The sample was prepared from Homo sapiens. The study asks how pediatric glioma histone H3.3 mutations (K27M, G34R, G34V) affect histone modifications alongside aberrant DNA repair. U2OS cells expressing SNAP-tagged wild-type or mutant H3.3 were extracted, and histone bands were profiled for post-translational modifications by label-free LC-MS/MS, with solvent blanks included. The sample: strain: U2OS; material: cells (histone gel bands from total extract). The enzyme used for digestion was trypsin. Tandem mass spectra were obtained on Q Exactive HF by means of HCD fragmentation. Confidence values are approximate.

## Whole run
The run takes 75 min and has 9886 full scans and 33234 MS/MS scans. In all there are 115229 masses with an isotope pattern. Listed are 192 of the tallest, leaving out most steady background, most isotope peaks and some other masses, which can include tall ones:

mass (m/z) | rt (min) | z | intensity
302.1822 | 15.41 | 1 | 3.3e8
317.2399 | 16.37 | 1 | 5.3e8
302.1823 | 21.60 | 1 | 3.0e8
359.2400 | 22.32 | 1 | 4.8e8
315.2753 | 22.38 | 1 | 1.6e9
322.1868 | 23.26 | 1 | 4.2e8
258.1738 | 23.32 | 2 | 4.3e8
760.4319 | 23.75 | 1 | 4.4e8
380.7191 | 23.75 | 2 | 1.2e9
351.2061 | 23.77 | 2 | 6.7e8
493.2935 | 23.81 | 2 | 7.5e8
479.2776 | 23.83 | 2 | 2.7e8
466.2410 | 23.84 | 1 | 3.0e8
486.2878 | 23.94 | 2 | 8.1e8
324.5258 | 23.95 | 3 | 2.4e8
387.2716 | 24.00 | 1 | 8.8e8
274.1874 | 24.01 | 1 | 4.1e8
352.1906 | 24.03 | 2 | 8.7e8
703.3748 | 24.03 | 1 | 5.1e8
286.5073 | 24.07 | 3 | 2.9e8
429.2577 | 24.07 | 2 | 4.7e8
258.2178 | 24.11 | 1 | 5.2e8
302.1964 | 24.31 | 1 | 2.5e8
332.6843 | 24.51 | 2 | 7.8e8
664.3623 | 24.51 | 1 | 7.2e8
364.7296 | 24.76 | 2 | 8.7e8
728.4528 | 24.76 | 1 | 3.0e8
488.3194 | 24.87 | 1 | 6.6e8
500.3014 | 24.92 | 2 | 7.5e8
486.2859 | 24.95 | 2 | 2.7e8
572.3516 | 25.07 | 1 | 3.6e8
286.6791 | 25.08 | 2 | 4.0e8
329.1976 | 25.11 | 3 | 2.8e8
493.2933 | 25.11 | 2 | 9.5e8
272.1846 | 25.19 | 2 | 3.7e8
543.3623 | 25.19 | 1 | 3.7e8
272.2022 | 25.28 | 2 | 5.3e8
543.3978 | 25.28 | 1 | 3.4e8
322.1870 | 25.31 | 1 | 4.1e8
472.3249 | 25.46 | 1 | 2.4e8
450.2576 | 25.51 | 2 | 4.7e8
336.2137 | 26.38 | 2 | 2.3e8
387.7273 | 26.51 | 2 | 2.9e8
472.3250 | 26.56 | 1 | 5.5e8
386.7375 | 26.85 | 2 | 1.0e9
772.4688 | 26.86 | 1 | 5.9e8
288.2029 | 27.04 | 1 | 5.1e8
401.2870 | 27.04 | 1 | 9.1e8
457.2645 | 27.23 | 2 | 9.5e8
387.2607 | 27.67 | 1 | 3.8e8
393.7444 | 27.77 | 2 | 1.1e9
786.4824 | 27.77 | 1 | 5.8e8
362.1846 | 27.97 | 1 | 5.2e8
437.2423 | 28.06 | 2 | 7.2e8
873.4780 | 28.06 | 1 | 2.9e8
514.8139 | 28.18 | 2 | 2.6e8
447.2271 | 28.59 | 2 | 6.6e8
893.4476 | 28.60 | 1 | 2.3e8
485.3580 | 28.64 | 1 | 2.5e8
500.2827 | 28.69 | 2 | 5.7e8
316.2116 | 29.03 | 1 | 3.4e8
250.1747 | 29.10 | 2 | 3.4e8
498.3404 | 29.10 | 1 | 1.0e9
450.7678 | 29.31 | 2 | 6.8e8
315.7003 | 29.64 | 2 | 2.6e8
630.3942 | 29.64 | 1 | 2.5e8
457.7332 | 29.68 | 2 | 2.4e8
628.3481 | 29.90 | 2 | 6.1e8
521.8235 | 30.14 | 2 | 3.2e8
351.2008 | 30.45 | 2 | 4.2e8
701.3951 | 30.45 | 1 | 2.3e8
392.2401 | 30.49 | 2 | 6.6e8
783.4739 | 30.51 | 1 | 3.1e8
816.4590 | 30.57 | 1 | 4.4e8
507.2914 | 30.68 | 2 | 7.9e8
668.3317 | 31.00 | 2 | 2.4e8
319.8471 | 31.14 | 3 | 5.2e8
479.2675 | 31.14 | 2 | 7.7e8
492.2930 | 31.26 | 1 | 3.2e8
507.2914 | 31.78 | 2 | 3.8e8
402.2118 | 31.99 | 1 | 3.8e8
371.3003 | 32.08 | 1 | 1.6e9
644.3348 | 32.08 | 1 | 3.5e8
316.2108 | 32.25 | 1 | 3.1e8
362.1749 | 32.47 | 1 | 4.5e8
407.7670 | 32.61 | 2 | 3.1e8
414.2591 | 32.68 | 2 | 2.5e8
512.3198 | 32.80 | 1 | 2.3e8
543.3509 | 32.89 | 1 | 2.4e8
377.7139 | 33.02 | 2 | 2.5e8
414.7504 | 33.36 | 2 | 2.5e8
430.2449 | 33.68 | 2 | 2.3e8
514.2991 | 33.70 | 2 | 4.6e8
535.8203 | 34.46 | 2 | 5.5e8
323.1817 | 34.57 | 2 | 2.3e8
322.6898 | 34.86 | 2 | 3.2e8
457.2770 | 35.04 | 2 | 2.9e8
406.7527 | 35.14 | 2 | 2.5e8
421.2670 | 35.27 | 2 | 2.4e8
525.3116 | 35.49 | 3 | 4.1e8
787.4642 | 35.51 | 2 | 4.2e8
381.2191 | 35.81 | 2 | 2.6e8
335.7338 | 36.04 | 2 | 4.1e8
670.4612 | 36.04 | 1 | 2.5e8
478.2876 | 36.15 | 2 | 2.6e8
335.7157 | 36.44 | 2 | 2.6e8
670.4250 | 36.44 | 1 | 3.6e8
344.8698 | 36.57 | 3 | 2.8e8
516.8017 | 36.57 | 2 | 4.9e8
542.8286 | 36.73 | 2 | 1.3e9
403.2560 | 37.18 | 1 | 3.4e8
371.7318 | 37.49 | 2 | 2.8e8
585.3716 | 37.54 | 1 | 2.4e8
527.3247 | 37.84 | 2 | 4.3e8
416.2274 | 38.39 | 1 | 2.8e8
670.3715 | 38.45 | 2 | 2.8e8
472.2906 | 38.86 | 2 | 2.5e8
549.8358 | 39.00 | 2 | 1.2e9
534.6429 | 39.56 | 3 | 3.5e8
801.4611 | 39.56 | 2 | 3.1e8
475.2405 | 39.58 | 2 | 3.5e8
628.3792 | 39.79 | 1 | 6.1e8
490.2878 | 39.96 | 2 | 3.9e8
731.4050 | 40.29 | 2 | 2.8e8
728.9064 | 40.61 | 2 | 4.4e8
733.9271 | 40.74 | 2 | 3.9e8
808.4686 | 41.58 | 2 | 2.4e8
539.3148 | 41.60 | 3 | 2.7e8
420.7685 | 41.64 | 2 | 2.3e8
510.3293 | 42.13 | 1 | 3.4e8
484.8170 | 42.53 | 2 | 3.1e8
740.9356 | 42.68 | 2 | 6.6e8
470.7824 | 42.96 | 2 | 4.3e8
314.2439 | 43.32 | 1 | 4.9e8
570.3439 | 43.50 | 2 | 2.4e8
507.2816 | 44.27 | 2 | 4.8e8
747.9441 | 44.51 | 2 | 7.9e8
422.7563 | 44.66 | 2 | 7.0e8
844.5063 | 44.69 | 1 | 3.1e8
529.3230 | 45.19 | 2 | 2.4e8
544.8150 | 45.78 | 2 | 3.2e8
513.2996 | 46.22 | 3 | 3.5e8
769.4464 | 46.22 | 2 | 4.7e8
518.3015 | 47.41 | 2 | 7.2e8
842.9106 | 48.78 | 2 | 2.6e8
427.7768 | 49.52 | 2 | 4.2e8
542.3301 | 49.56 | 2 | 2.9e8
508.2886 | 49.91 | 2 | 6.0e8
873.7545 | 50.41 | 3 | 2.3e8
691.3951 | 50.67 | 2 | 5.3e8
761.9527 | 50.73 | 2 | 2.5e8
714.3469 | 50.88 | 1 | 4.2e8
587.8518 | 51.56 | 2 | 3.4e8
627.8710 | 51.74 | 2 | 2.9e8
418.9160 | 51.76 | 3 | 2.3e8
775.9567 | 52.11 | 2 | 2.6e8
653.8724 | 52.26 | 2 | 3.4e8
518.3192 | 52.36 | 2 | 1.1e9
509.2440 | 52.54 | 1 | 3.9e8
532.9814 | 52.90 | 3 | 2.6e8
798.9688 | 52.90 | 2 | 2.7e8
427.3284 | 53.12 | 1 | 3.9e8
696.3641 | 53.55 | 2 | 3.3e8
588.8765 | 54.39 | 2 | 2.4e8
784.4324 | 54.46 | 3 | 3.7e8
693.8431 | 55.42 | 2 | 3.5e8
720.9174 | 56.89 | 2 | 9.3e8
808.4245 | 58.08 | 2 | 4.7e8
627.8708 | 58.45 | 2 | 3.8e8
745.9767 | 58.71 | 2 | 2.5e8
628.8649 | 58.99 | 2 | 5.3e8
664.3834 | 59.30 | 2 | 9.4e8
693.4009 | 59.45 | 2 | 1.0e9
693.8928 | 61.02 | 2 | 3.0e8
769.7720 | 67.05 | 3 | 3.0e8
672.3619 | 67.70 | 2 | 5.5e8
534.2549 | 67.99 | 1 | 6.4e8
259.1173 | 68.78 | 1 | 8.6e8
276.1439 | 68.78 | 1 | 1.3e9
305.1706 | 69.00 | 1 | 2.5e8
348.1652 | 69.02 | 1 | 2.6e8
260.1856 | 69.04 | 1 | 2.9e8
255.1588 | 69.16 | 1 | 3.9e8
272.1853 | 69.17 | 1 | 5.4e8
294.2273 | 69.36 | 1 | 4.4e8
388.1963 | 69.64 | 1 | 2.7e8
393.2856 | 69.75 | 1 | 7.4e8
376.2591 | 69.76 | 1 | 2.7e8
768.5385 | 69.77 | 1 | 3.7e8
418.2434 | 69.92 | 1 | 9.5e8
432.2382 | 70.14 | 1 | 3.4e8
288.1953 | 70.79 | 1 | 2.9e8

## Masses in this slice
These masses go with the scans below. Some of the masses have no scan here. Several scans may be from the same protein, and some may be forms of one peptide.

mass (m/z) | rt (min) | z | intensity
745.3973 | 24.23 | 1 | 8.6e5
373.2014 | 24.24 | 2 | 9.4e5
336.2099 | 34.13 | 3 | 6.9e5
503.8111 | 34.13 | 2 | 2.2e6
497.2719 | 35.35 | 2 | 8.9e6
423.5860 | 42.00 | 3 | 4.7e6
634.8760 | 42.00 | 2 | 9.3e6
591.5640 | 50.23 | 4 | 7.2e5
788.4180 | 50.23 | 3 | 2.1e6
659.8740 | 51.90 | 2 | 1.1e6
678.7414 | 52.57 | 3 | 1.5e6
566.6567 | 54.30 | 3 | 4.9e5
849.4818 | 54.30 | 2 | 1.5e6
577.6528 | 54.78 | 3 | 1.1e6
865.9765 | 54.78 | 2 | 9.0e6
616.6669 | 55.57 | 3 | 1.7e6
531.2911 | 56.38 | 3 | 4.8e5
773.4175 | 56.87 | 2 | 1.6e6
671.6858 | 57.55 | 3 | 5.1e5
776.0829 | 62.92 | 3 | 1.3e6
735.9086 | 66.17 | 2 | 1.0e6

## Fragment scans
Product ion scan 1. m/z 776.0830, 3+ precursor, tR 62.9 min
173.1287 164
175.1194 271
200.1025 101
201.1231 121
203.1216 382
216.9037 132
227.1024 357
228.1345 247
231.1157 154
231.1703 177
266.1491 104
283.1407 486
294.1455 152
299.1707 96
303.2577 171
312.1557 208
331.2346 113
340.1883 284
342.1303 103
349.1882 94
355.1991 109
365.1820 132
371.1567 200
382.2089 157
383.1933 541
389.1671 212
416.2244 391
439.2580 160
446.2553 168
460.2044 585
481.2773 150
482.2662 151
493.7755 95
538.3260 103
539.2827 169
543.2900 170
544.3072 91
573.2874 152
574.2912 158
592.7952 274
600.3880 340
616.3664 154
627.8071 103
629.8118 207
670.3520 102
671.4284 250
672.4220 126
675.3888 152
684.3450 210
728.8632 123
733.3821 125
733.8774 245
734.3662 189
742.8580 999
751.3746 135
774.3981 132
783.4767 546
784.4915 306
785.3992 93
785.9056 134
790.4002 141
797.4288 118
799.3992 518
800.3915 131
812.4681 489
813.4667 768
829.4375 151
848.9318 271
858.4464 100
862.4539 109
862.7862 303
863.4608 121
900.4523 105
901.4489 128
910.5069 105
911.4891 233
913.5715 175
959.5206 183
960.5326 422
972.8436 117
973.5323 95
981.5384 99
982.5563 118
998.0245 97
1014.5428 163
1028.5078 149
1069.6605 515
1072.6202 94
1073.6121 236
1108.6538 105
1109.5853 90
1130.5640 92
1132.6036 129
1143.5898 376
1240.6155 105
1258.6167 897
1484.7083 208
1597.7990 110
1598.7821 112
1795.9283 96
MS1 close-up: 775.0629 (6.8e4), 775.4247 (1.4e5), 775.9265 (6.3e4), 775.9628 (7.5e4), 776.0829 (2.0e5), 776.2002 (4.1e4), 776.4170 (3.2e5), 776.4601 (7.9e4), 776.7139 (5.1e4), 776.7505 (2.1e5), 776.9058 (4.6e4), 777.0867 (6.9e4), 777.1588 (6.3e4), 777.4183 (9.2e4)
Match: MVQSK(prop)RDIEDPEIVVQATVL
Confidence: 0.80
Fragment assignments: 203.1216 (a2) | 231.1157 (b2) | 231.1703 (y2) | 299.1707 (int(VQA)) | 340.1883 (int(PEI)) | 342.1303 (int(EDP)) | 439.2580 (int(PEIV)) | 538.3260 (int(PEIVV)) | 543.2900 (int(SK(prop)RD)) | 629.8118 (b10²⁺) | 742.8580 (b12²⁺) | 790.4002 (b13-H2O²⁺) | 799.3992 (b13²⁺) | 848.9318 (b14²⁺) | 901.4489 (b7) | 998.0245 (b17²⁺) | 1014.5428 (b8) | 1143.5898 (b9) | 1240.6155 (b10-H2O) | 1258.6167 (b10) | 1484.7083 (b12) | 1597.7990 (b13) | 1795.9283 (b15)

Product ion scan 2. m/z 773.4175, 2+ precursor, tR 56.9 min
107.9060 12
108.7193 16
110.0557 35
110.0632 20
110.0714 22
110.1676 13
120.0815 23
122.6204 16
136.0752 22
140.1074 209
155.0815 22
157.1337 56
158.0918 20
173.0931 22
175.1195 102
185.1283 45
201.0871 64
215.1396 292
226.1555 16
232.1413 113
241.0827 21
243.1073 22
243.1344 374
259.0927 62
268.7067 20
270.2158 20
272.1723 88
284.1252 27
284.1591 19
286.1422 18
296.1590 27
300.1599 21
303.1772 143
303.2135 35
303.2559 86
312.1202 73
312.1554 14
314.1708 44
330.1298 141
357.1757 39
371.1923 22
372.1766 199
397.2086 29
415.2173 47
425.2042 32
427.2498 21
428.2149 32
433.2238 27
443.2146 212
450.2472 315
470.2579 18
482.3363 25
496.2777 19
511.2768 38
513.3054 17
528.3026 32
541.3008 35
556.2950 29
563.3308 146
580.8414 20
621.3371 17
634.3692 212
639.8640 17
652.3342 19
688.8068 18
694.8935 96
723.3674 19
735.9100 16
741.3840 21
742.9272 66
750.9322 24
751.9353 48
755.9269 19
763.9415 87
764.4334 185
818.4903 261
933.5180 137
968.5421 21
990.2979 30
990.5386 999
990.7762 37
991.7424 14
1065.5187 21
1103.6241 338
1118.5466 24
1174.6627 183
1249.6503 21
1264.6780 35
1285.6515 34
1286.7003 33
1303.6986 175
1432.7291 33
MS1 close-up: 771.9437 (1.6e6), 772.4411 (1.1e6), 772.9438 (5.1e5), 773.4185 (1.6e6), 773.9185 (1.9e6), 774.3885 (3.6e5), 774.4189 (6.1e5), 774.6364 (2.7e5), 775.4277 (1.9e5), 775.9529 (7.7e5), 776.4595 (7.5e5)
Match: IEEALGDK(prop)AIFAGR
Confidence: 0.90
Fragment assignments: 120.0815 (imm F) | 157.1337 (int(AL-CO)) | 158.0918 (y1-NH3) | 173.0931 (int(EA-CO)) | 175.1195 (y1) | 185.1283 (int(AL)) | 201.0871 (int(EA)) | 215.1396 (a2) | 232.1413 (y2) | 241.0827 (int(EE-H2O)) | 243.1344 (b2) | 259.0927 (int(EE)) | 286.1422 (int(LGD)) | 296.1590 (int(EAL-H2O)) | 303.1772 (y3) | 312.1202 (int(EEA-H2O)) | 314.1708 (int(EAL)) | 330.1298 (int(EEA)) | 357.1757 (int(GDK(prop))) | 371.1923 (int(DK(prop)A)) | 372.1766 (b3) | 415.2173 (a4) | 425.2042 (b4-H2O) | 428.2149 (int(GDK(prop)A)) | 433.2238 (y4-NH3) | 443.2146 (b4) | 450.2472 (y4) | 528.3026 (a5) | 556.2950 (b5) | 563.3308 (y5) | 634.3692 (y6) | 818.4903 (y7) | 933.5180 (y8) | 990.5386 (y9) | 1103.6241 (y10) | 1174.6627 (y11) | 1303.6986 (y12)

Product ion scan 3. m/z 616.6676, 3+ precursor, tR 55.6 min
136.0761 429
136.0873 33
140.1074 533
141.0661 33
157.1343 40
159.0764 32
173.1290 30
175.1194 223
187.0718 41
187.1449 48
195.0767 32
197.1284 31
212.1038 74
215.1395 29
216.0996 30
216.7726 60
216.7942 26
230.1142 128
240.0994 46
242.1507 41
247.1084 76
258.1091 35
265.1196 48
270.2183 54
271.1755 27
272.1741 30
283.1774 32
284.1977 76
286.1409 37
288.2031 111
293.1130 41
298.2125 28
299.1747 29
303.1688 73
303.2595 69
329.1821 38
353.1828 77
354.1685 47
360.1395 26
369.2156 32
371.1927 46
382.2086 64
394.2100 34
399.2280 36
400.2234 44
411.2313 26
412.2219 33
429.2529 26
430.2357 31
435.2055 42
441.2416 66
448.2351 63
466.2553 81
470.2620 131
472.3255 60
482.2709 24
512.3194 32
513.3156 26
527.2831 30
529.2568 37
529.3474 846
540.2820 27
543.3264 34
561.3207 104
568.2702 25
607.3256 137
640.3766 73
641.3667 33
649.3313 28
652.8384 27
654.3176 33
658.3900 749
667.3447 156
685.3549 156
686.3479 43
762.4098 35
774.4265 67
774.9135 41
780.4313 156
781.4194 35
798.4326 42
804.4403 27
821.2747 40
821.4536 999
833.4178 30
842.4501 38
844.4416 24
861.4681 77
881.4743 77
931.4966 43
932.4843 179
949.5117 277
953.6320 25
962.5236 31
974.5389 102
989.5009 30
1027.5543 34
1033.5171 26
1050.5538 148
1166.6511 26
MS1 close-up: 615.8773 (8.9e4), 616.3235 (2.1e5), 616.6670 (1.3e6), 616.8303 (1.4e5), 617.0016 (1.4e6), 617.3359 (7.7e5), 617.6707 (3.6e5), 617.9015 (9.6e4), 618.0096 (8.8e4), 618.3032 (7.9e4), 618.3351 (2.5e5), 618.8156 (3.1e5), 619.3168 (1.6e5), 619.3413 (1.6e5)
Match: ADVK(prop)GGTLTQYEGK(prop)LR
Confidence: 0.90
Fragment assignments: 136.0761 (imm Y) | 159.0764 (a2) | 175.1194 (y1) | 187.0718 (b2) | 187.1449 (int(TL-CO)) | 197.1284 (int(TL-H2O)) | 212.1038 (int(TQ-H2O)) | 215.1395 (int(TL)) | 216.0996 (int(GGT)) | 230.1142 (int(TQ)) | 242.1507 (int(K(prop)G)) | 265.1196 (int(YE-CO)) | 270.2183 (int(K(prop)L-CO)) | 271.1755 (y2-NH3) | 284.1977 (int(VK(prop))) | 286.1409 (b3) | 288.2031 (y2) | 293.1130 (int(YE)) | 298.2125 (int(K(prop)L)) | 299.1747 (int(K(prop)GG)) | 329.1821 (int(GGTL)) | 353.1828 (int(EGK(prop)-H2O)) | 371.1927 (int(EGK(prop))) | 399.2280 (int(DVK(prop))) | 400.2234 (int(K(prop)GGT)) | 411.2313 (y6²⁺) | 441.2416 (b9-H2O²⁺) | 466.2553 (y7-H2O²⁺) | 470.2620 (b4) | 472.3255 (y3) | 512.3194 (y4-NH3) | 527.2831 (b5) | 529.3474 (y4) | 640.3766 (y5-H2O) | 641.3667 (y5-NH3) | 658.3900 (y5) | 667.3447 (b7-H2O) | 685.3549 (b7) | 780.4313 (b8-H2O) | 798.4326 (b8) | 821.4536 (y6) | 881.4743 (b9-H2O) | 931.4966 (y7-H2O) | 932.4843 (y7-NH3) | 949.5117 (y7) | 1050.5538 (y8)

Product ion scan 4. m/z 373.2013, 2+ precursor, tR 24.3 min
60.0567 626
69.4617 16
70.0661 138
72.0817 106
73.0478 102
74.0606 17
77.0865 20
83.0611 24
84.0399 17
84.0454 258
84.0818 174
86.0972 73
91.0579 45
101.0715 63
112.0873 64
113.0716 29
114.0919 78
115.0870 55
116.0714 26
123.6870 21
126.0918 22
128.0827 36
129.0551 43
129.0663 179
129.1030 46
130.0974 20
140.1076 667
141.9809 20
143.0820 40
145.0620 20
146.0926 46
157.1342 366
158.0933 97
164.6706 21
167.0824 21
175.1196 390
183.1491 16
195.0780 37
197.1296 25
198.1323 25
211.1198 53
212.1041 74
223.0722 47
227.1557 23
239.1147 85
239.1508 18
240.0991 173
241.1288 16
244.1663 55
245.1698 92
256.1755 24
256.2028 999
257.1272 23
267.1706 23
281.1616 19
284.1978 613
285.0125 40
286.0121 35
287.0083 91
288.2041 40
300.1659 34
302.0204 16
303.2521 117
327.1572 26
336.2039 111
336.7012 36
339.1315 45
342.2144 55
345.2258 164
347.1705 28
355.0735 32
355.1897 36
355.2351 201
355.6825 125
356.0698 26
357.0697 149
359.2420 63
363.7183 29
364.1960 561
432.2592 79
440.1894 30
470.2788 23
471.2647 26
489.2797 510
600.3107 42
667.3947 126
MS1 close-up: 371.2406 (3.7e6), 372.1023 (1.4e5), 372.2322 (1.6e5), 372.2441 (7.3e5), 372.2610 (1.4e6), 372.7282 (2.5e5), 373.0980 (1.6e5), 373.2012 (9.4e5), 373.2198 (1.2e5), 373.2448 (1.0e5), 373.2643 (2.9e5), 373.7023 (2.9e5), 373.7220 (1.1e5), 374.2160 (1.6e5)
Match: QQGSGLR
Confidence: 0.85
Fragment assignments: 84.0454 (imm Q-NH3) | 86.0972 (imm L/I) | 101.0715 (a1) | 112.0873 (imm R-NH3) | 158.0933 (y1-NH3) | 175.1196 (y1) | 239.1147 (b2-H2O) | 240.0991 (b2-NH3) | 257.1272 (b2) | 288.2041 (y2) | 300.1659 (y6-H2O²⁺) | 345.2258 (y3) | 364.1960 (parent-H2O²⁺) | 432.2592 (y4) | 440.1894 (b5-H2O) | 471.2647 (y5-H2O) | 489.2797 (y5) | 600.3107 (y6-NH3)

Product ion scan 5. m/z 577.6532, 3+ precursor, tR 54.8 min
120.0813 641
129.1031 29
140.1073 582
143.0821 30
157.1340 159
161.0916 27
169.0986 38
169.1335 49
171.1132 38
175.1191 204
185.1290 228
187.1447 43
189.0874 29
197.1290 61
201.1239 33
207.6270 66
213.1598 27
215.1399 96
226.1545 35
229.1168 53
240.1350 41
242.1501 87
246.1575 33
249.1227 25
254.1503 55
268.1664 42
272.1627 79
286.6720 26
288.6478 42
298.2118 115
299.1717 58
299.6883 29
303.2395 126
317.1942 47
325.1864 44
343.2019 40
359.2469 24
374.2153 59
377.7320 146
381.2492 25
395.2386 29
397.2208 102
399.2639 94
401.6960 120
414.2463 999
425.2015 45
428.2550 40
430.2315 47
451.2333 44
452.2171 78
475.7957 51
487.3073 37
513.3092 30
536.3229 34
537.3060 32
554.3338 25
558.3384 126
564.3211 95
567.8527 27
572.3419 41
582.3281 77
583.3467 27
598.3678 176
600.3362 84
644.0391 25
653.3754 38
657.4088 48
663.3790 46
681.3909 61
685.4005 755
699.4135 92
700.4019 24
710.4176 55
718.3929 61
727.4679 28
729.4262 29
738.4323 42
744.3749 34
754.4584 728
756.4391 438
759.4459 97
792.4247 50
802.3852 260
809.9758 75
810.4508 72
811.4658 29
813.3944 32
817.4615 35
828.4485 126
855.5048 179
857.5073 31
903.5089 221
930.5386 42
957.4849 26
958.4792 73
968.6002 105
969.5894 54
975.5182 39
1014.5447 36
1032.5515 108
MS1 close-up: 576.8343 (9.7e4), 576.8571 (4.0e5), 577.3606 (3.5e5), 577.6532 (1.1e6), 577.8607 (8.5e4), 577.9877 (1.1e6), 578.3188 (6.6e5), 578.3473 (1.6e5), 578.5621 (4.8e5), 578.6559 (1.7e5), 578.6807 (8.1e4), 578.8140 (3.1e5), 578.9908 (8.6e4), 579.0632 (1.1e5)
Match: STGK(prop)GIVEFASK(prop)PAAR
Confidence: 0.90
Fragment assignments: 120.0813 (imm F) | 143.0821 (int(AA)) | 161.0916 (a2) | 169.0986 (int(PA)) | 171.1132 (int(GI)) | 175.1191 (y1) | 189.0874 (b2) | 201.1239 (int(VE-CO)) | 207.6270 (y4²⁺) | 213.1598 (int(IV)) | 229.1168 (int(VE)) | 240.1350 (int(PAA)) | 242.1501 (int(GK(prop))) | 246.1575 (y2) | 254.1503 (int(SK(prop)-H2O)) | 272.1627 (int(SK(prop))) | 299.1717 (int(GK(prop)G)) | 299.6883 (y5²⁺) | 317.1942 (y3) | 343.2019 (y6²⁺) | 397.2208 (y4-NH3) | 414.2463 (y4) | 430.2315 (b4) | 572.3419 (a6) | 582.3281 (b6-H2O) | 598.3678 (y5) | 600.3362 (b6) | 681.3909 (b7-H2O) | 685.4005 (y6) | 738.4323 (y7-H2O) | 756.4391 (y7) | 828.4485 (b8) | 903.5089 (y8) | 975.5182 (b9) | 1014.5447 (y9-H2O) | 1032.5515 (y9)

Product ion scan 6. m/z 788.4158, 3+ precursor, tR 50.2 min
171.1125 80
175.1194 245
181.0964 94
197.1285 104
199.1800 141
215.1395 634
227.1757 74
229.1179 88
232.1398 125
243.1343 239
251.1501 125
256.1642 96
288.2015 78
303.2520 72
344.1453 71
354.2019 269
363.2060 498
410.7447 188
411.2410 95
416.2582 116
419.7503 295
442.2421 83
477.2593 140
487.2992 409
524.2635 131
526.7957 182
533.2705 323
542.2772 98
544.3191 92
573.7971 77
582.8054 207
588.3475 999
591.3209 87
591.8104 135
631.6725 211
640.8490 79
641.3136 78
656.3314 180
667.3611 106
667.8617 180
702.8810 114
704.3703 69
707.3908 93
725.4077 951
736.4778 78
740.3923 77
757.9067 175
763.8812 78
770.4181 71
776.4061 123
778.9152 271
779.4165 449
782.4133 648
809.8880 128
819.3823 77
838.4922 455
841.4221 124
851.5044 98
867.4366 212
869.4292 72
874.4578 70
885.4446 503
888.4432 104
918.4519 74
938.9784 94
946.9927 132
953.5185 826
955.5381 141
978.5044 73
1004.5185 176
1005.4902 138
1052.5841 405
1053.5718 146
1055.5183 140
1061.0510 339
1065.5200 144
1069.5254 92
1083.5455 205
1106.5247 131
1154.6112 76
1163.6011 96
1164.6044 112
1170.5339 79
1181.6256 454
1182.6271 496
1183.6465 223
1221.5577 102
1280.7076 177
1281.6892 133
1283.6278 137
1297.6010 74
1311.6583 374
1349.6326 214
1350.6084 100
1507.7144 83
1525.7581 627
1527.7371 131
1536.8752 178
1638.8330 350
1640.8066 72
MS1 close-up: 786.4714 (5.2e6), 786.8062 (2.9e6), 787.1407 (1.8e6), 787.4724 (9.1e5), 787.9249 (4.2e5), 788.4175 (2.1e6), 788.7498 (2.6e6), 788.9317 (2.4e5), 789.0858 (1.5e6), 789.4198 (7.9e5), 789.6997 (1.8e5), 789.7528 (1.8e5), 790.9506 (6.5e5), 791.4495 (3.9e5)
Match: EILDSRGNPTVEVDLHTAK(prop)GR
Confidence: 0.90
Fragment assignments: 175.1194 (y1) | 199.1800 (int(IL-CO)) | 215.1395 (a2) | 227.1757 (int(IL)) | 229.1179 (int(LD)) | 232.1398 (y2) | 243.1343 (b2) | 251.1501 (int(LH)) | 256.1642 (int(AK(prop))) | 344.1453 (int(EVD)) | 354.2019 (y6-H2O²⁺) | 363.2060 (y6²⁺) | 410.7447 (y7-H2O²⁺) | 411.2410 (y7-NH3²⁺) | 416.2582 (y3) | 419.7503 (y7²⁺) | 477.2593 (y8²⁺) | 487.2992 (y4) | 526.7957 (y9²⁺) | 533.2705 (b10-H2O²⁺) | 542.2772 (b10²⁺) | 582.8054 (b11-H2O²⁺) | 588.3475 (y5) | 591.3209 (y10²⁺) | 591.8104 (b11²⁺) | 640.8490 (y11²⁺) | 641.3136 (int(PTVEVD)) | 656.3314 (b12²⁺) | 707.3908 (y6-H2O) | 725.4077 (y6) | 782.4133 (parent-H2O³⁺) | 838.4922 (y7) | 867.4366 (b8-H2O) | 885.4446 (b8) | 888.4432 (b16²⁺) | 938.9784 (b17²⁺) | 946.9927 (y17²⁺) | 953.5185 (y8) | 1004.5185 (y18²⁺) | 1052.5841 (y9) | 1061.0510 (y19²⁺) | 1065.5200 (b10-H2O) | 1083.5455 (b10) | 1154.6112 (a11) | 1163.6011 (y10-H2O) | 1164.6044 (b11-H2O) | 1181.6256 (y10) | 1182.6271 (b11) | 1280.7076 (y11) | 1311.6583 (b12) | 1525.7581 (b14) | 1638.8330 (b15)

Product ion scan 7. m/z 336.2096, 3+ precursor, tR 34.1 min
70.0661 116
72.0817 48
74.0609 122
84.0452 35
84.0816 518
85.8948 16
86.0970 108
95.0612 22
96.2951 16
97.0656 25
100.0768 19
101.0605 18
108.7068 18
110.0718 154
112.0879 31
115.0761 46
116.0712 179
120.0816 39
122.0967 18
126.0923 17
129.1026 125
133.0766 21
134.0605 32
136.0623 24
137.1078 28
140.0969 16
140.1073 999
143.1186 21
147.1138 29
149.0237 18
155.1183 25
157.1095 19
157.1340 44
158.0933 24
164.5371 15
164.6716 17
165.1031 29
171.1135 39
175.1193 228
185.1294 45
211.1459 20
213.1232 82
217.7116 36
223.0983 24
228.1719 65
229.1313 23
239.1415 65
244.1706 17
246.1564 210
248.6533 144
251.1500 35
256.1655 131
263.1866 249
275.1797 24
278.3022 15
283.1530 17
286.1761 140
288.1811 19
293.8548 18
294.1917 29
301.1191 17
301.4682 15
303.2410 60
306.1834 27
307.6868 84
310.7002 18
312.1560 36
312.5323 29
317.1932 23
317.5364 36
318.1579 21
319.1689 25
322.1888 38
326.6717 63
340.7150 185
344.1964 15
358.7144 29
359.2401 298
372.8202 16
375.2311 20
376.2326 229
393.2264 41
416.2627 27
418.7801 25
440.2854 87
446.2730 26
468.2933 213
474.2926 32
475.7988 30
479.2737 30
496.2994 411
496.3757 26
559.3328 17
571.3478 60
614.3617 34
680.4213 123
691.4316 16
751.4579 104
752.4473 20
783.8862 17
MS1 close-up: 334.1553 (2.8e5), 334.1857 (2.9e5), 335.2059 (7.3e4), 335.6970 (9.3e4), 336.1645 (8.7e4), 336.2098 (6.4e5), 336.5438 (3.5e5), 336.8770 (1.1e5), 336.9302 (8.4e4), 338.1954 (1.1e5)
Match: AK(prop)AK(prop)HLAR
Confidence: 0.90
Fragment assignments: 86.0970 (imm L/I) | 110.0718 (imm H) | 112.0879 (imm R-NH3) | 157.1095 (y1-H2O) | 158.0933 (y1-NH3) | 175.1193 (y1) | 228.1719 (a2) | 229.1313 (y2-NH3) | 239.1415 (b2-NH3) | 246.1564 (y2) | 248.6533 (y4²⁺) | 256.1655 (b2) | 312.5323 (y7³⁺) | 322.1888 (int(HLA)) | 340.7150 (y5²⁺) | 359.2401 (y3) | 376.2326 (y6²⁺) | 393.2264 (int(AK(prop)H)) | 440.2854 (int(K(prop)AK(prop))) | 468.2933 (y7²⁺) | 479.2737 (y4-NH3) | 496.2994 (y4) | 680.4213 (y5) | 751.4579 (y6)

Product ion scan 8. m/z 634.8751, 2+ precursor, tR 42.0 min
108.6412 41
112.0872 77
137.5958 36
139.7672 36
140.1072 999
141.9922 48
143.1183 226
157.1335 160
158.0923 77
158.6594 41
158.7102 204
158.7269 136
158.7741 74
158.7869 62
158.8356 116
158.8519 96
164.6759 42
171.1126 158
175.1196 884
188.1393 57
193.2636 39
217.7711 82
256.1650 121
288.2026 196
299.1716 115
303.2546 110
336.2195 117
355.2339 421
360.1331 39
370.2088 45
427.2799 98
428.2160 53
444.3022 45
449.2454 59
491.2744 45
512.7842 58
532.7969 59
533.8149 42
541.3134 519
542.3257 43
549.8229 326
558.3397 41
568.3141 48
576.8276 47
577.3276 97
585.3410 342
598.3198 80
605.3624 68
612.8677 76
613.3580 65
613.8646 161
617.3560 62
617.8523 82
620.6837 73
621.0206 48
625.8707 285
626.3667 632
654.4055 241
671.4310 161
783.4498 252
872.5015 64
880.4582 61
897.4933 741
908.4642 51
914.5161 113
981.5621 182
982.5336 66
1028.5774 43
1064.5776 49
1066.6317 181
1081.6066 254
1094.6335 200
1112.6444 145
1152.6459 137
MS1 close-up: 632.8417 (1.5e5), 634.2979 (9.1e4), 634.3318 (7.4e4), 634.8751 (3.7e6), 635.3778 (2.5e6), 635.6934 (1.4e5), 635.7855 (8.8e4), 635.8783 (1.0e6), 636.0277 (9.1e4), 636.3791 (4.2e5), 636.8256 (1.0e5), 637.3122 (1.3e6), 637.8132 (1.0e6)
Match: VAK(prop)NELNRLR
Confidence: 0.90
Fragment assignments: 112.0872 (imm R-NH3) | 143.1183 (a2) | 158.0923 (y1-NH3) | 171.1126 (b2) | 175.1196 (y1) | 256.1650 (int(AK(prop))) | 288.2026 (y2) | 299.1716 (int(K(prop)N)) | 336.2195 (y5²⁺) | 355.2339 (b3) | 370.2088 (int(AK(prop)N)) | 427.2799 (y3-NH3) | 428.2160 (int(K(prop)NE)) | 444.3022 (y3) | 449.2454 (y7-NH3²⁺) | 491.2744 (b8²⁺) | 549.8229 (y8²⁺) | 576.8276 (y9-NH3²⁺) | 585.3410 (y9²⁺) | 598.3198 (b5) | 625.8707 (parent-H2O²⁺) | 626.3667 (parent-NH3²⁺) | 654.4055 (y5-NH3) | 671.4310 (y5) | 783.4498 (y6-NH3) | 897.4933 (y7-NH3) | 914.5161 (y7) | 1066.6317 (a9) | 1081.6066 (y8-NH3) | 1094.6335 (b9) | 1152.6459 (y9-NH3)

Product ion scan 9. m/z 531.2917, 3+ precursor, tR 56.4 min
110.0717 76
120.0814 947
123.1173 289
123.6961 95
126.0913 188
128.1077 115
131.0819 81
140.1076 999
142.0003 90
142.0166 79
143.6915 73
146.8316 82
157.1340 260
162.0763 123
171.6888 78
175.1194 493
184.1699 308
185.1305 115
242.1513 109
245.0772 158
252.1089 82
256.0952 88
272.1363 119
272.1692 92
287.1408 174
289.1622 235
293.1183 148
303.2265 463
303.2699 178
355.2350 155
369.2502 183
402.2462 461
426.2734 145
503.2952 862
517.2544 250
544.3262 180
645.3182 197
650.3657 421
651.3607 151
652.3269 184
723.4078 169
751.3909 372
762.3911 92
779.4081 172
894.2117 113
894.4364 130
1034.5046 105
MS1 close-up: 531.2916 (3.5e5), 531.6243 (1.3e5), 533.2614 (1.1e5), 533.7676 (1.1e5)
Match: ALK(prop)GIGTDEFTLNR isolated at M+1
Confidence: 0.90
Fragment assignments: 120.0814 (imm F) | 157.1340 (a2) | 175.1194 (y1) | 185.1305 (b2) | 242.1513 (int(K(prop)G)) | 245.0772 (int(DE)) | 272.1363 (y2-NH3) | 289.1622 (y2) | 355.2350 (int(LK(prop)G)) | 369.2502 (b3) | 402.2462 (y3) | 426.2734 (b4) | 503.2952 (y4) | 650.3657 (y5) | 779.4081 (y6) | 894.4364 (y7) | 1034.5046 (y9-H2O)

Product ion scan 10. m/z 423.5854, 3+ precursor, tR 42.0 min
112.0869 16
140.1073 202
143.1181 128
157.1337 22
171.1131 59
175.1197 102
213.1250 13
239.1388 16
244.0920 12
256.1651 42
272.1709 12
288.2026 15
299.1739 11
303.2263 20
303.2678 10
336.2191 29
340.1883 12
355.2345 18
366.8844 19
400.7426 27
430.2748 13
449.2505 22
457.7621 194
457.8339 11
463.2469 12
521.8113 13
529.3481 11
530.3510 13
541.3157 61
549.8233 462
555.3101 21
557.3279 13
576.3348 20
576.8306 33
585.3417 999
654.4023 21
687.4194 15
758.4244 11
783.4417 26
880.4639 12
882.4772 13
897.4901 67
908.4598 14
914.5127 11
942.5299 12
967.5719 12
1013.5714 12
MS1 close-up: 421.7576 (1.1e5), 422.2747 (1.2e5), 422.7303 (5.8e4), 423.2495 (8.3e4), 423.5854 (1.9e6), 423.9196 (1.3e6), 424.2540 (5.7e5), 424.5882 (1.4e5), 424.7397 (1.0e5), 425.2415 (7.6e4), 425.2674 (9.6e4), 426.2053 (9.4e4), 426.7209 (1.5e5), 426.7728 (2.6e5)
Same neutral mass as scan 8, in a different charge state and at about the same time. Shared peaks include scan 8's b2, b3, y1, y2, y5²⁺, y7, y8²⁺ and y9²⁺.
Match: VAK(prop)NELNRLR
Confidence: 0.90
Fragment assignments: 112.0869 (imm R-NH3) | 143.1181 (a2) | 171.1131 (b2) | 175.1197 (y1) | 244.0920 (int(NE)) | 256.1651 (int(AK(prop))) | 288.2026 (y2) | 299.1739 (int(K(prop)N)) | 336.2191 (y5²⁺) | 355.2345 (b3) | 366.8844 (y8³⁺) | 400.7426 (y6²⁺) | 449.2505 (y7-NH3²⁺) | 457.7621 (y7²⁺) | 541.3157 (y4-NH3) | 549.8233 (y8²⁺) | 576.3348 (y9-H2O²⁺) | 576.8306 (y9-NH3²⁺) | 585.3417 (y9²⁺) | 654.4023 (y5-NH3) | 783.4417 (y6-NH3) | 897.4901 (y7-NH3) | 914.5127 (y7)

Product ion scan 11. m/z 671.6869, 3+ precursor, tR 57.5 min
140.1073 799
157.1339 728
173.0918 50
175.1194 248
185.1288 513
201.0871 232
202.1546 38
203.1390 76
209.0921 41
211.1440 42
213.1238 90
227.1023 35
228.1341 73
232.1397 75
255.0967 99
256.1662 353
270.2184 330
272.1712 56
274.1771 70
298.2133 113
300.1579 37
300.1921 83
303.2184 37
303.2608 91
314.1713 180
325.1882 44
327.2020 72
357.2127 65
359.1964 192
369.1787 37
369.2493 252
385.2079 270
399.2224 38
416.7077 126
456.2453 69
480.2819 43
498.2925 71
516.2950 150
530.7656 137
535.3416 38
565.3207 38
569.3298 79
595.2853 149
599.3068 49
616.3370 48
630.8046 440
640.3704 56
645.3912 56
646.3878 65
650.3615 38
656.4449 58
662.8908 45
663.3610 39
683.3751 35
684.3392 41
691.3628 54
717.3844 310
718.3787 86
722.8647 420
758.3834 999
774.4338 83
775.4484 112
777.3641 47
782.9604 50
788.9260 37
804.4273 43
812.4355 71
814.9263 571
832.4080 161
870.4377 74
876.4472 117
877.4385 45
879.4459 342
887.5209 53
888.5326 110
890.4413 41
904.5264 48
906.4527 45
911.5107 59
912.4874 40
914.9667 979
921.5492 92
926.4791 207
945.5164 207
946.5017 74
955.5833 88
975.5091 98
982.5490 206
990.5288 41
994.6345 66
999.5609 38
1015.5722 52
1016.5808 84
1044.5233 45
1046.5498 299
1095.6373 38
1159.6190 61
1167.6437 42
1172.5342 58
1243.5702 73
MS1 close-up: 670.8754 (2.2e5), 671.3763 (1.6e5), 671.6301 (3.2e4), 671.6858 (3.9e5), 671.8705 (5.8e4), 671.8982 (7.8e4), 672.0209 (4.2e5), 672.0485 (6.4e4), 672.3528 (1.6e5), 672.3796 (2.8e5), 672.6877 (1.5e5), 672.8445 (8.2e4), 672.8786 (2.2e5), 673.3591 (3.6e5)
Match: ALAEIAK(prop)AELDDTPMRGR
Confidence: 0.90
Fragment assignments: 157.1339 (a2) | 173.0918 (int(AE-CO)) | 175.1194 (y1) | 185.1288 (b2) | 201.0871 (int(AE)) | 232.1397 (y2) | 256.1662 (b3) | 300.1579 (y5-NH3²⁺) | 314.1713 (int(LAE)) | 327.2020 (int(AK(prop)A)) | 357.2127 (a4) | 359.1964 (y6²⁺) | 369.2493 (int(IAK(prop))) | 385.2079 (b4) | 416.7077 (y7²⁺) | 456.2453 (int(AK(prop)AE)) | 480.2819 (b5-H2O) | 498.2925 (b5) | 530.7656 (y9²⁺) | 569.3298 (b6) | 595.2853 (y10²⁺) | 599.3068 (y5-NH3) | 616.3370 (y5) | 630.8046 (y11²⁺) | 717.3844 (y6) | 722.8647 (y12²⁺) | 758.3834 (y13²⁺) | 814.9263 (y14²⁺) | 832.4080 (y7) | 870.4377 (y15-H2O²⁺) | 879.4459 (y15²⁺) | 906.4527 (y16-NH3²⁺) | 914.9667 (y16²⁺) | 1172.5342 (y10-NH3) | 1243.5702 (y11-NH3)

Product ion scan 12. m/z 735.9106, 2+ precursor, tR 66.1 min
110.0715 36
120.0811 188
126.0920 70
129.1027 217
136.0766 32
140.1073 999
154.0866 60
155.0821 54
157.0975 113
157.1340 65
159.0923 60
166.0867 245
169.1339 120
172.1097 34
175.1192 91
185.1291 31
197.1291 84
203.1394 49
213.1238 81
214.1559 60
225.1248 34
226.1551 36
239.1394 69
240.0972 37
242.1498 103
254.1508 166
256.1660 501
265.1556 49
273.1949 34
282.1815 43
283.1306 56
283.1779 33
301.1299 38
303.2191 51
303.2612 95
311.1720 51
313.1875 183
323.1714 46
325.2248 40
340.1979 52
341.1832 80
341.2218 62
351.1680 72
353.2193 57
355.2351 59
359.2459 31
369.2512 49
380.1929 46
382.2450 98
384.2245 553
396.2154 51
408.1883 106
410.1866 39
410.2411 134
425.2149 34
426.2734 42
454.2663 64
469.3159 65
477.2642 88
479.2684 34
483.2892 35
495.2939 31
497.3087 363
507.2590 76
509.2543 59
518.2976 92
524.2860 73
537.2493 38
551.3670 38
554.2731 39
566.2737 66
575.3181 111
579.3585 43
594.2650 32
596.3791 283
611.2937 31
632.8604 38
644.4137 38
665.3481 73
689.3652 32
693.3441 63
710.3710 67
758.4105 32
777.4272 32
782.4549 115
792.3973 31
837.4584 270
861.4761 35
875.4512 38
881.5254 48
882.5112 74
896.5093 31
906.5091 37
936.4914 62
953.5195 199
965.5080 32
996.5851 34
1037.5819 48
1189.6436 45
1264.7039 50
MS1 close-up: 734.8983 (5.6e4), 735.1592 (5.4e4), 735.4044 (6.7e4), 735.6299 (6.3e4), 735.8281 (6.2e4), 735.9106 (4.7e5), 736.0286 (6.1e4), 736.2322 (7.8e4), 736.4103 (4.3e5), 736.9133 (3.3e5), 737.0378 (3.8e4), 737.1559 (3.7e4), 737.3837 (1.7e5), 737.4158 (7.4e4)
Match: AK(prop)QIVWNGPVGVF
Confidence: 0.90
Fragment assignments: 120.0811 (imm F) | 159.0923 (imm W) | 166.0867 (y1) | 239.1394 (b2-NH3) | 254.1508 (int(GPV)) | 256.1660 (b2) | 265.1556 (y2) | 311.1720 (int(GPVG)) | 341.2218 (int(QIV)) | 353.2193 (int(PVGV)) | 384.2245 (b3) | 426.2734 (int(K(prop)QI)) | 469.3159 (a4) | 477.2642 (b8²⁺) | 497.3087 (b4) | 518.2976 (y5) | 575.3181 (y6) | 579.3585 (b5-NH3) | 596.3791 (b5) | 689.3652 (y7) | 782.4549 (b6) | 875.4512 (y8) | 896.5093 (b7) | 936.4914 (b8-NH3) | 953.5195 (b8) | 1189.6436 (b11-NH3)

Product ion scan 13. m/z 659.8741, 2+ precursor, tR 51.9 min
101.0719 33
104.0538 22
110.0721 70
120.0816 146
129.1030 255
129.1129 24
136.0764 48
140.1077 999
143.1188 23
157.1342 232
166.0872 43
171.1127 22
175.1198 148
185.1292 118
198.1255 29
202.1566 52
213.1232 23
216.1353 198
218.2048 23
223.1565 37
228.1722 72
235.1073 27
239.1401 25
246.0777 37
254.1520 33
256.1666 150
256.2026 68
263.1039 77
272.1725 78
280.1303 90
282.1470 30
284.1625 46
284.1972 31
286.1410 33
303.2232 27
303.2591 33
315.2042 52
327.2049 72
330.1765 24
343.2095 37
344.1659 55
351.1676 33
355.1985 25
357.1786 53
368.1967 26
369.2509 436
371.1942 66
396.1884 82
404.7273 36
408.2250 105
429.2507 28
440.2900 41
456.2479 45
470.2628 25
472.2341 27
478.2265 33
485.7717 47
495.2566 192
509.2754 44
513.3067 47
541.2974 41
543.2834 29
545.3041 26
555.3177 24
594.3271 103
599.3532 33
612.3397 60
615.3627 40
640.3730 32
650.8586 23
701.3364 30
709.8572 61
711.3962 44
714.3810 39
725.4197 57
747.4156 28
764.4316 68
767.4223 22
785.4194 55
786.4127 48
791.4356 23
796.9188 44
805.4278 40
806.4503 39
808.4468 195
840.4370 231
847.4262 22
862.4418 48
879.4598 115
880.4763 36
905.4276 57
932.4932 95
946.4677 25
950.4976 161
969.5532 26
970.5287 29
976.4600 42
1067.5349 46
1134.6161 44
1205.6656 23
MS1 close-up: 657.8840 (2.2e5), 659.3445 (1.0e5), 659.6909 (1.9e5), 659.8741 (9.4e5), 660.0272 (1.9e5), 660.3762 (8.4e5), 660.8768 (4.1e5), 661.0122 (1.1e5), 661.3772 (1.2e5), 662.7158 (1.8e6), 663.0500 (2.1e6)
Match: LAK(prop)ADGIVSKNF
Confidence: 0.90
Fragment assignments: 120.0816 (imm F) | 157.1342 (a2) | 166.0872 (y1) | 185.1292 (b2) | 263.1039 (y2-NH3) | 280.1303 (y2) | 286.1410 (int(DGI)) | 315.2042 (int(VSK)) | 327.2049 (int(AK(prop)A)) | 330.1765 (int(SKN)) | 357.1786 (int(ADGI)) | 369.2509 (b3) | 371.1942 (int(K(prop)AD)) | 408.2250 (y3) | 429.2507 (int(VSKN)) | 440.2900 (b4) | 478.2265 (y4-NH3) | 495.2566 (y4) | 555.3177 (b5) | 594.3271 (y5) | 612.3397 (b6) | 725.4197 (b7) | 747.4156 (y7-NH3) | 764.4316 (y7) | 862.4418 (y8-NH3) | 879.4598 (y8) | 932.4932 (y9-H2O) | 950.4976 (y9) | 1134.6161 (y10) | 1205.6656 (y11)

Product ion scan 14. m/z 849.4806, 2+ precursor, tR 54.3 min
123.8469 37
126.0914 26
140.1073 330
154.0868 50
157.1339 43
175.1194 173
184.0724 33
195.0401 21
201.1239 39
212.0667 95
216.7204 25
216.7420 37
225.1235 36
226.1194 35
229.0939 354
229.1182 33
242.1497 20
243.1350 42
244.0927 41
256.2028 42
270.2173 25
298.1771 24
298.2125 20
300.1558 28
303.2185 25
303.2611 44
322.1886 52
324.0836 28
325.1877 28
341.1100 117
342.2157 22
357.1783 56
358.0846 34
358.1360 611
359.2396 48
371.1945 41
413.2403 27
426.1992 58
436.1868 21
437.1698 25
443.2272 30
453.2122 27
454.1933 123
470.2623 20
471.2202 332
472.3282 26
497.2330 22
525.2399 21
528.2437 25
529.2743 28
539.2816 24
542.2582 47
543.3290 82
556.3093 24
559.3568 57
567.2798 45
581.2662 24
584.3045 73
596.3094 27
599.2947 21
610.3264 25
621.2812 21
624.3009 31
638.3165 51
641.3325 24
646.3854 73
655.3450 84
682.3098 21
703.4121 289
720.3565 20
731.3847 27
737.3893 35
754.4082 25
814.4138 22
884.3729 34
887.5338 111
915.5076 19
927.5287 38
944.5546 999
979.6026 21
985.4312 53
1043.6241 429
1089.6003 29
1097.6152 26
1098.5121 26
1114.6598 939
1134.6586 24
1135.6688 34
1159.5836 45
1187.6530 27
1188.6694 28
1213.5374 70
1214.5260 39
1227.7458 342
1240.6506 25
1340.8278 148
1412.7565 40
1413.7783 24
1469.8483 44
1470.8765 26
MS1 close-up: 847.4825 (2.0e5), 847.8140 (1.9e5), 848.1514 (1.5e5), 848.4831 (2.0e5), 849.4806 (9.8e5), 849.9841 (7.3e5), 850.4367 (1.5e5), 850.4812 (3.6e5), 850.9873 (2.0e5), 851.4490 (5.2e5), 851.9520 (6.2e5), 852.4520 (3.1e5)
Match: NNELIAVGK(prop)GSSLK(prop)R
Confidence: 0.90
Fragment assignments: 175.1194 (y1) | 201.1239 (int(SL)) | 212.0667 (b2-NH3) | 225.1235 (int(EL-H2O)) | 229.0939 (b2) | 242.1497 (int(GK(prop))) | 243.1350 (int(EL)) | 244.0927 (int(NE)) | 270.2173 (int(LK(prop)-CO)) | 298.2125 (int(LK(prop))) | 341.1100 (b3-NH3) | 342.2157 (y2-NH3) | 357.1783 (int(NEL)) | 358.1360 (b3) | 359.2396 (y2) | 443.2272 (a4) | 453.2122 (b4-H2O) | 454.1933 (b4-NH3) | 470.2623 (int(NELI)) | 471.2202 (b4) | 472.3282 (y3) | 556.3093 (a5) | 559.3568 (y4) | 567.2798 (b5-NH3) | 584.3045 (b5) | 638.3165 (b6-NH3) | 646.3854 (y5) | 655.3450 (b6) | 703.4121 (y6) | 737.3893 (b7-NH3) | 754.4082 (b7) | 887.5338 (y7) | 927.5287 (y8-NH3) | 944.5546 (y8) | 1043.6241 (y9) | 1114.6598 (y10) | 1227.7458 (y11) | 1340.8278 (y12)

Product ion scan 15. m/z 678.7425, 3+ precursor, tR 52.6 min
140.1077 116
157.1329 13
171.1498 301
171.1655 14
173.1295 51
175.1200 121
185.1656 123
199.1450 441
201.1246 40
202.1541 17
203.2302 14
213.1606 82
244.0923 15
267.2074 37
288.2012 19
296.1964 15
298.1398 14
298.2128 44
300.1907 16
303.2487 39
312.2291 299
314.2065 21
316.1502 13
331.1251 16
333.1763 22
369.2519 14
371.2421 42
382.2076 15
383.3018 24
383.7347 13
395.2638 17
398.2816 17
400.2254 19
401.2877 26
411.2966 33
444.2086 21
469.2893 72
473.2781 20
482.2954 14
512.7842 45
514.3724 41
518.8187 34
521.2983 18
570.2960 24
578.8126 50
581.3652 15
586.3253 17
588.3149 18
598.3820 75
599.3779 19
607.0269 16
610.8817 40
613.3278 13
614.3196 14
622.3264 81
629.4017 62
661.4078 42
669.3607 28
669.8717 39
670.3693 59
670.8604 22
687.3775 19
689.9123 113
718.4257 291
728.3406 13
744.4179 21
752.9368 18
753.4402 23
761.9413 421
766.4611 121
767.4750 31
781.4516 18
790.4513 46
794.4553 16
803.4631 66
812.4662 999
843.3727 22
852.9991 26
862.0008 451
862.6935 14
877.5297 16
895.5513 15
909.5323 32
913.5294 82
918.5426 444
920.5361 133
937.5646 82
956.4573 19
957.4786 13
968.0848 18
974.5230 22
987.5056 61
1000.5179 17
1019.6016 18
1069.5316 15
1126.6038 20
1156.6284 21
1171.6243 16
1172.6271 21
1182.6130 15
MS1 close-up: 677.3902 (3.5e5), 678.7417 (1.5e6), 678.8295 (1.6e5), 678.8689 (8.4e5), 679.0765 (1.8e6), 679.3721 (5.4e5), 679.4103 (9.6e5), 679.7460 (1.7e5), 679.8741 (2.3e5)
Match: VVLVTSGGTK(prop)VPLEARPVR
Confidence: 0.90
Fragment assignments: 171.1498 (a2) | 173.1295 (int(VT-CO)) | 175.1200 (y1) | 185.1656 (int(VL-CO)) | 199.1450 (b2) | 201.1246 (int(VT)) | 213.1606 (int(VL)) | 296.1964 (int(LVT-H2O)) | 312.2291 (b3) | 314.2065 (int(LVT)) | 371.2421 (y3) | 383.3018 (a4) | 411.2966 (b4) | 469.2893 (y8²⁺) | 518.8187 (y9²⁺) | 581.3652 (b6-H2O) | 598.3820 (y5) | 599.3779 (b6) | 610.8817 (y10²⁺) | 661.4078 (y11²⁺) | 689.9123 (y12²⁺) | 718.4257 (y13²⁺) | 752.9368 (y14-H2O²⁺) | 753.4402 (y14-H2O²⁺ M+1) | 761.9413 (y14²⁺) | 803.4631 (y15-H2O²⁺) | 812.4662 (y15²⁺) | 852.9991 (y16-H2O²⁺) | 862.0008 (y16²⁺) | 909.5323 (y17-H2O²⁺) | 918.5426 (y17²⁺) | 920.5361 (y8-NH3) | 937.5646 (y8) | 968.0848 (y18²⁺) | 1019.6016 (y9-NH3)

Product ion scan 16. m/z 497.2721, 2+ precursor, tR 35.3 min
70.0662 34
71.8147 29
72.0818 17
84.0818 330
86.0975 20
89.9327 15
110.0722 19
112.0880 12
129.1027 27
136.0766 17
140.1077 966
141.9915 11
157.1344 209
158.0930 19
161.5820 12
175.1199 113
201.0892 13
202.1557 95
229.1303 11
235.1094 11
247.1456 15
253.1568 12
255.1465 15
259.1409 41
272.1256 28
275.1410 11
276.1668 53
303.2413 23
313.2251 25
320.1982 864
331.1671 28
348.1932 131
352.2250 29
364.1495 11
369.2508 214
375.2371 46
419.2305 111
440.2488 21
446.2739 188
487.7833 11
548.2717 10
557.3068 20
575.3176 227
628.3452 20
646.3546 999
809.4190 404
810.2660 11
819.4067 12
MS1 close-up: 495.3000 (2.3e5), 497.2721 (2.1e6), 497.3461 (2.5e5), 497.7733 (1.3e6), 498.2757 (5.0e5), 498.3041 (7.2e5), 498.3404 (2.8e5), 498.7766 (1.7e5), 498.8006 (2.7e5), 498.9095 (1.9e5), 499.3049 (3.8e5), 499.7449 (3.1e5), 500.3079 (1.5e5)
Match: K(prop)YAEAVTR
Confidence: 0.85
Fragment assignments: 72.0818 (imm V) | 112.0880 (imm R-NH3) | 136.0766 (imm Y) | 157.1344 (a1) | 158.0930 (y1-NH3) | 175.1199 (y1) | 201.0892 (int(AE)) | 235.1094 (int(YA)) | 259.1409 (y2-NH3) | 272.1256 (int(AEA)) | 276.1668 (y2) | 320.1982 (a2) | 331.1671 (b2-NH3) | 348.1932 (b2) | 364.1495 (int(YAE)) | 375.2371 (y3) | 419.2305 (b3) | 446.2739 (y4) | 548.2717 (b4) | 557.3068 (y5-H2O) | 575.3176 (y5) | 628.3452 (y6-H2O) | 646.3546 (y6) | 809.4190 (y7)

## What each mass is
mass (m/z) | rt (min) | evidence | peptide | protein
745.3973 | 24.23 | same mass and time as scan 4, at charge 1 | QQGSGLR | PPM1F
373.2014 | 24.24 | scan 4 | QQGSGLR | PPM1F
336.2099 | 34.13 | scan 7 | AK(prop)AK(prop)HLAR | CHCHD3
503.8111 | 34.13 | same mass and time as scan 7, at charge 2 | AK(prop)AK(prop)HLAR | CHCHD3
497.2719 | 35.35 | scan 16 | K(prop)YAEAVTR | PGK1
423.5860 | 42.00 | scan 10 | VAK(prop)NELNRLR | RRS1
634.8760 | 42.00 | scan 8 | VAK(prop)NELNRLR | RRS1
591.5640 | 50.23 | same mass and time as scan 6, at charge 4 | EILDSRGNPTVEVDLHTAK(prop)GR | ENO3
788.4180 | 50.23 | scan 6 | EILDSRGNPTVEVDLHTAK(prop)GR | ENO3
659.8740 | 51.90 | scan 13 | LAK(prop)ADGIVSKNF | RPS21
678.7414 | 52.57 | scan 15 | VVLVTSGGTK(prop)VPLEARPVR | PPCS
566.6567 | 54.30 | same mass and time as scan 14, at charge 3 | NNELIAVGK(prop)GSSLK(prop)R | CCN1
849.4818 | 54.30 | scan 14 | NNELIAVGK(prop)GSSLK(prop)R | CCN1
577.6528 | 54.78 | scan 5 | STGK(prop)GIVEFASK(prop)PAAR | SFPQ
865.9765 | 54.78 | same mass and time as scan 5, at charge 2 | STGK(prop)GIVEFASK(prop)PAAR | SFPQ
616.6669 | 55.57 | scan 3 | ADVK(prop)GGTLTQYEGK(prop)LR | UGP2
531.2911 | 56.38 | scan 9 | ALK(prop)GIGTDEFTLNR isolated at M+1 | ANXA3
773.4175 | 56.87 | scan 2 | IEEALGDK(prop)AIFAGR | ENO3
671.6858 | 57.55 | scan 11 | ALAEIAK(prop)AELDDTPMRGR | SFPQ
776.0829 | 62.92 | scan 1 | MVQSK(prop)RDIEDPEIVVQATVL (uncertain) | PDXK, if the peptide is right
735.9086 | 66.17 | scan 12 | AK(prop)QIVWNGPVGVF | PGK1

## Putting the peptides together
- Scans 2 and 6: 2 peptides of Beta-enolase (ENO3, P13929). These scans cover residues 10-30 and 413-426 of its 434 residues.
- Scans 5 and 11: 2 peptides of Splicing factor, proline- and glutamine-rich (SFPQ, P23246). These scans cover residues 343-360 and 410-425 of its 707 residues.
- Scans 12 and 16: 2 peptides of Phosphoglycerate kinase 1 (PGK1, P00558). These scans cover residues 323-343 of its 417 residues.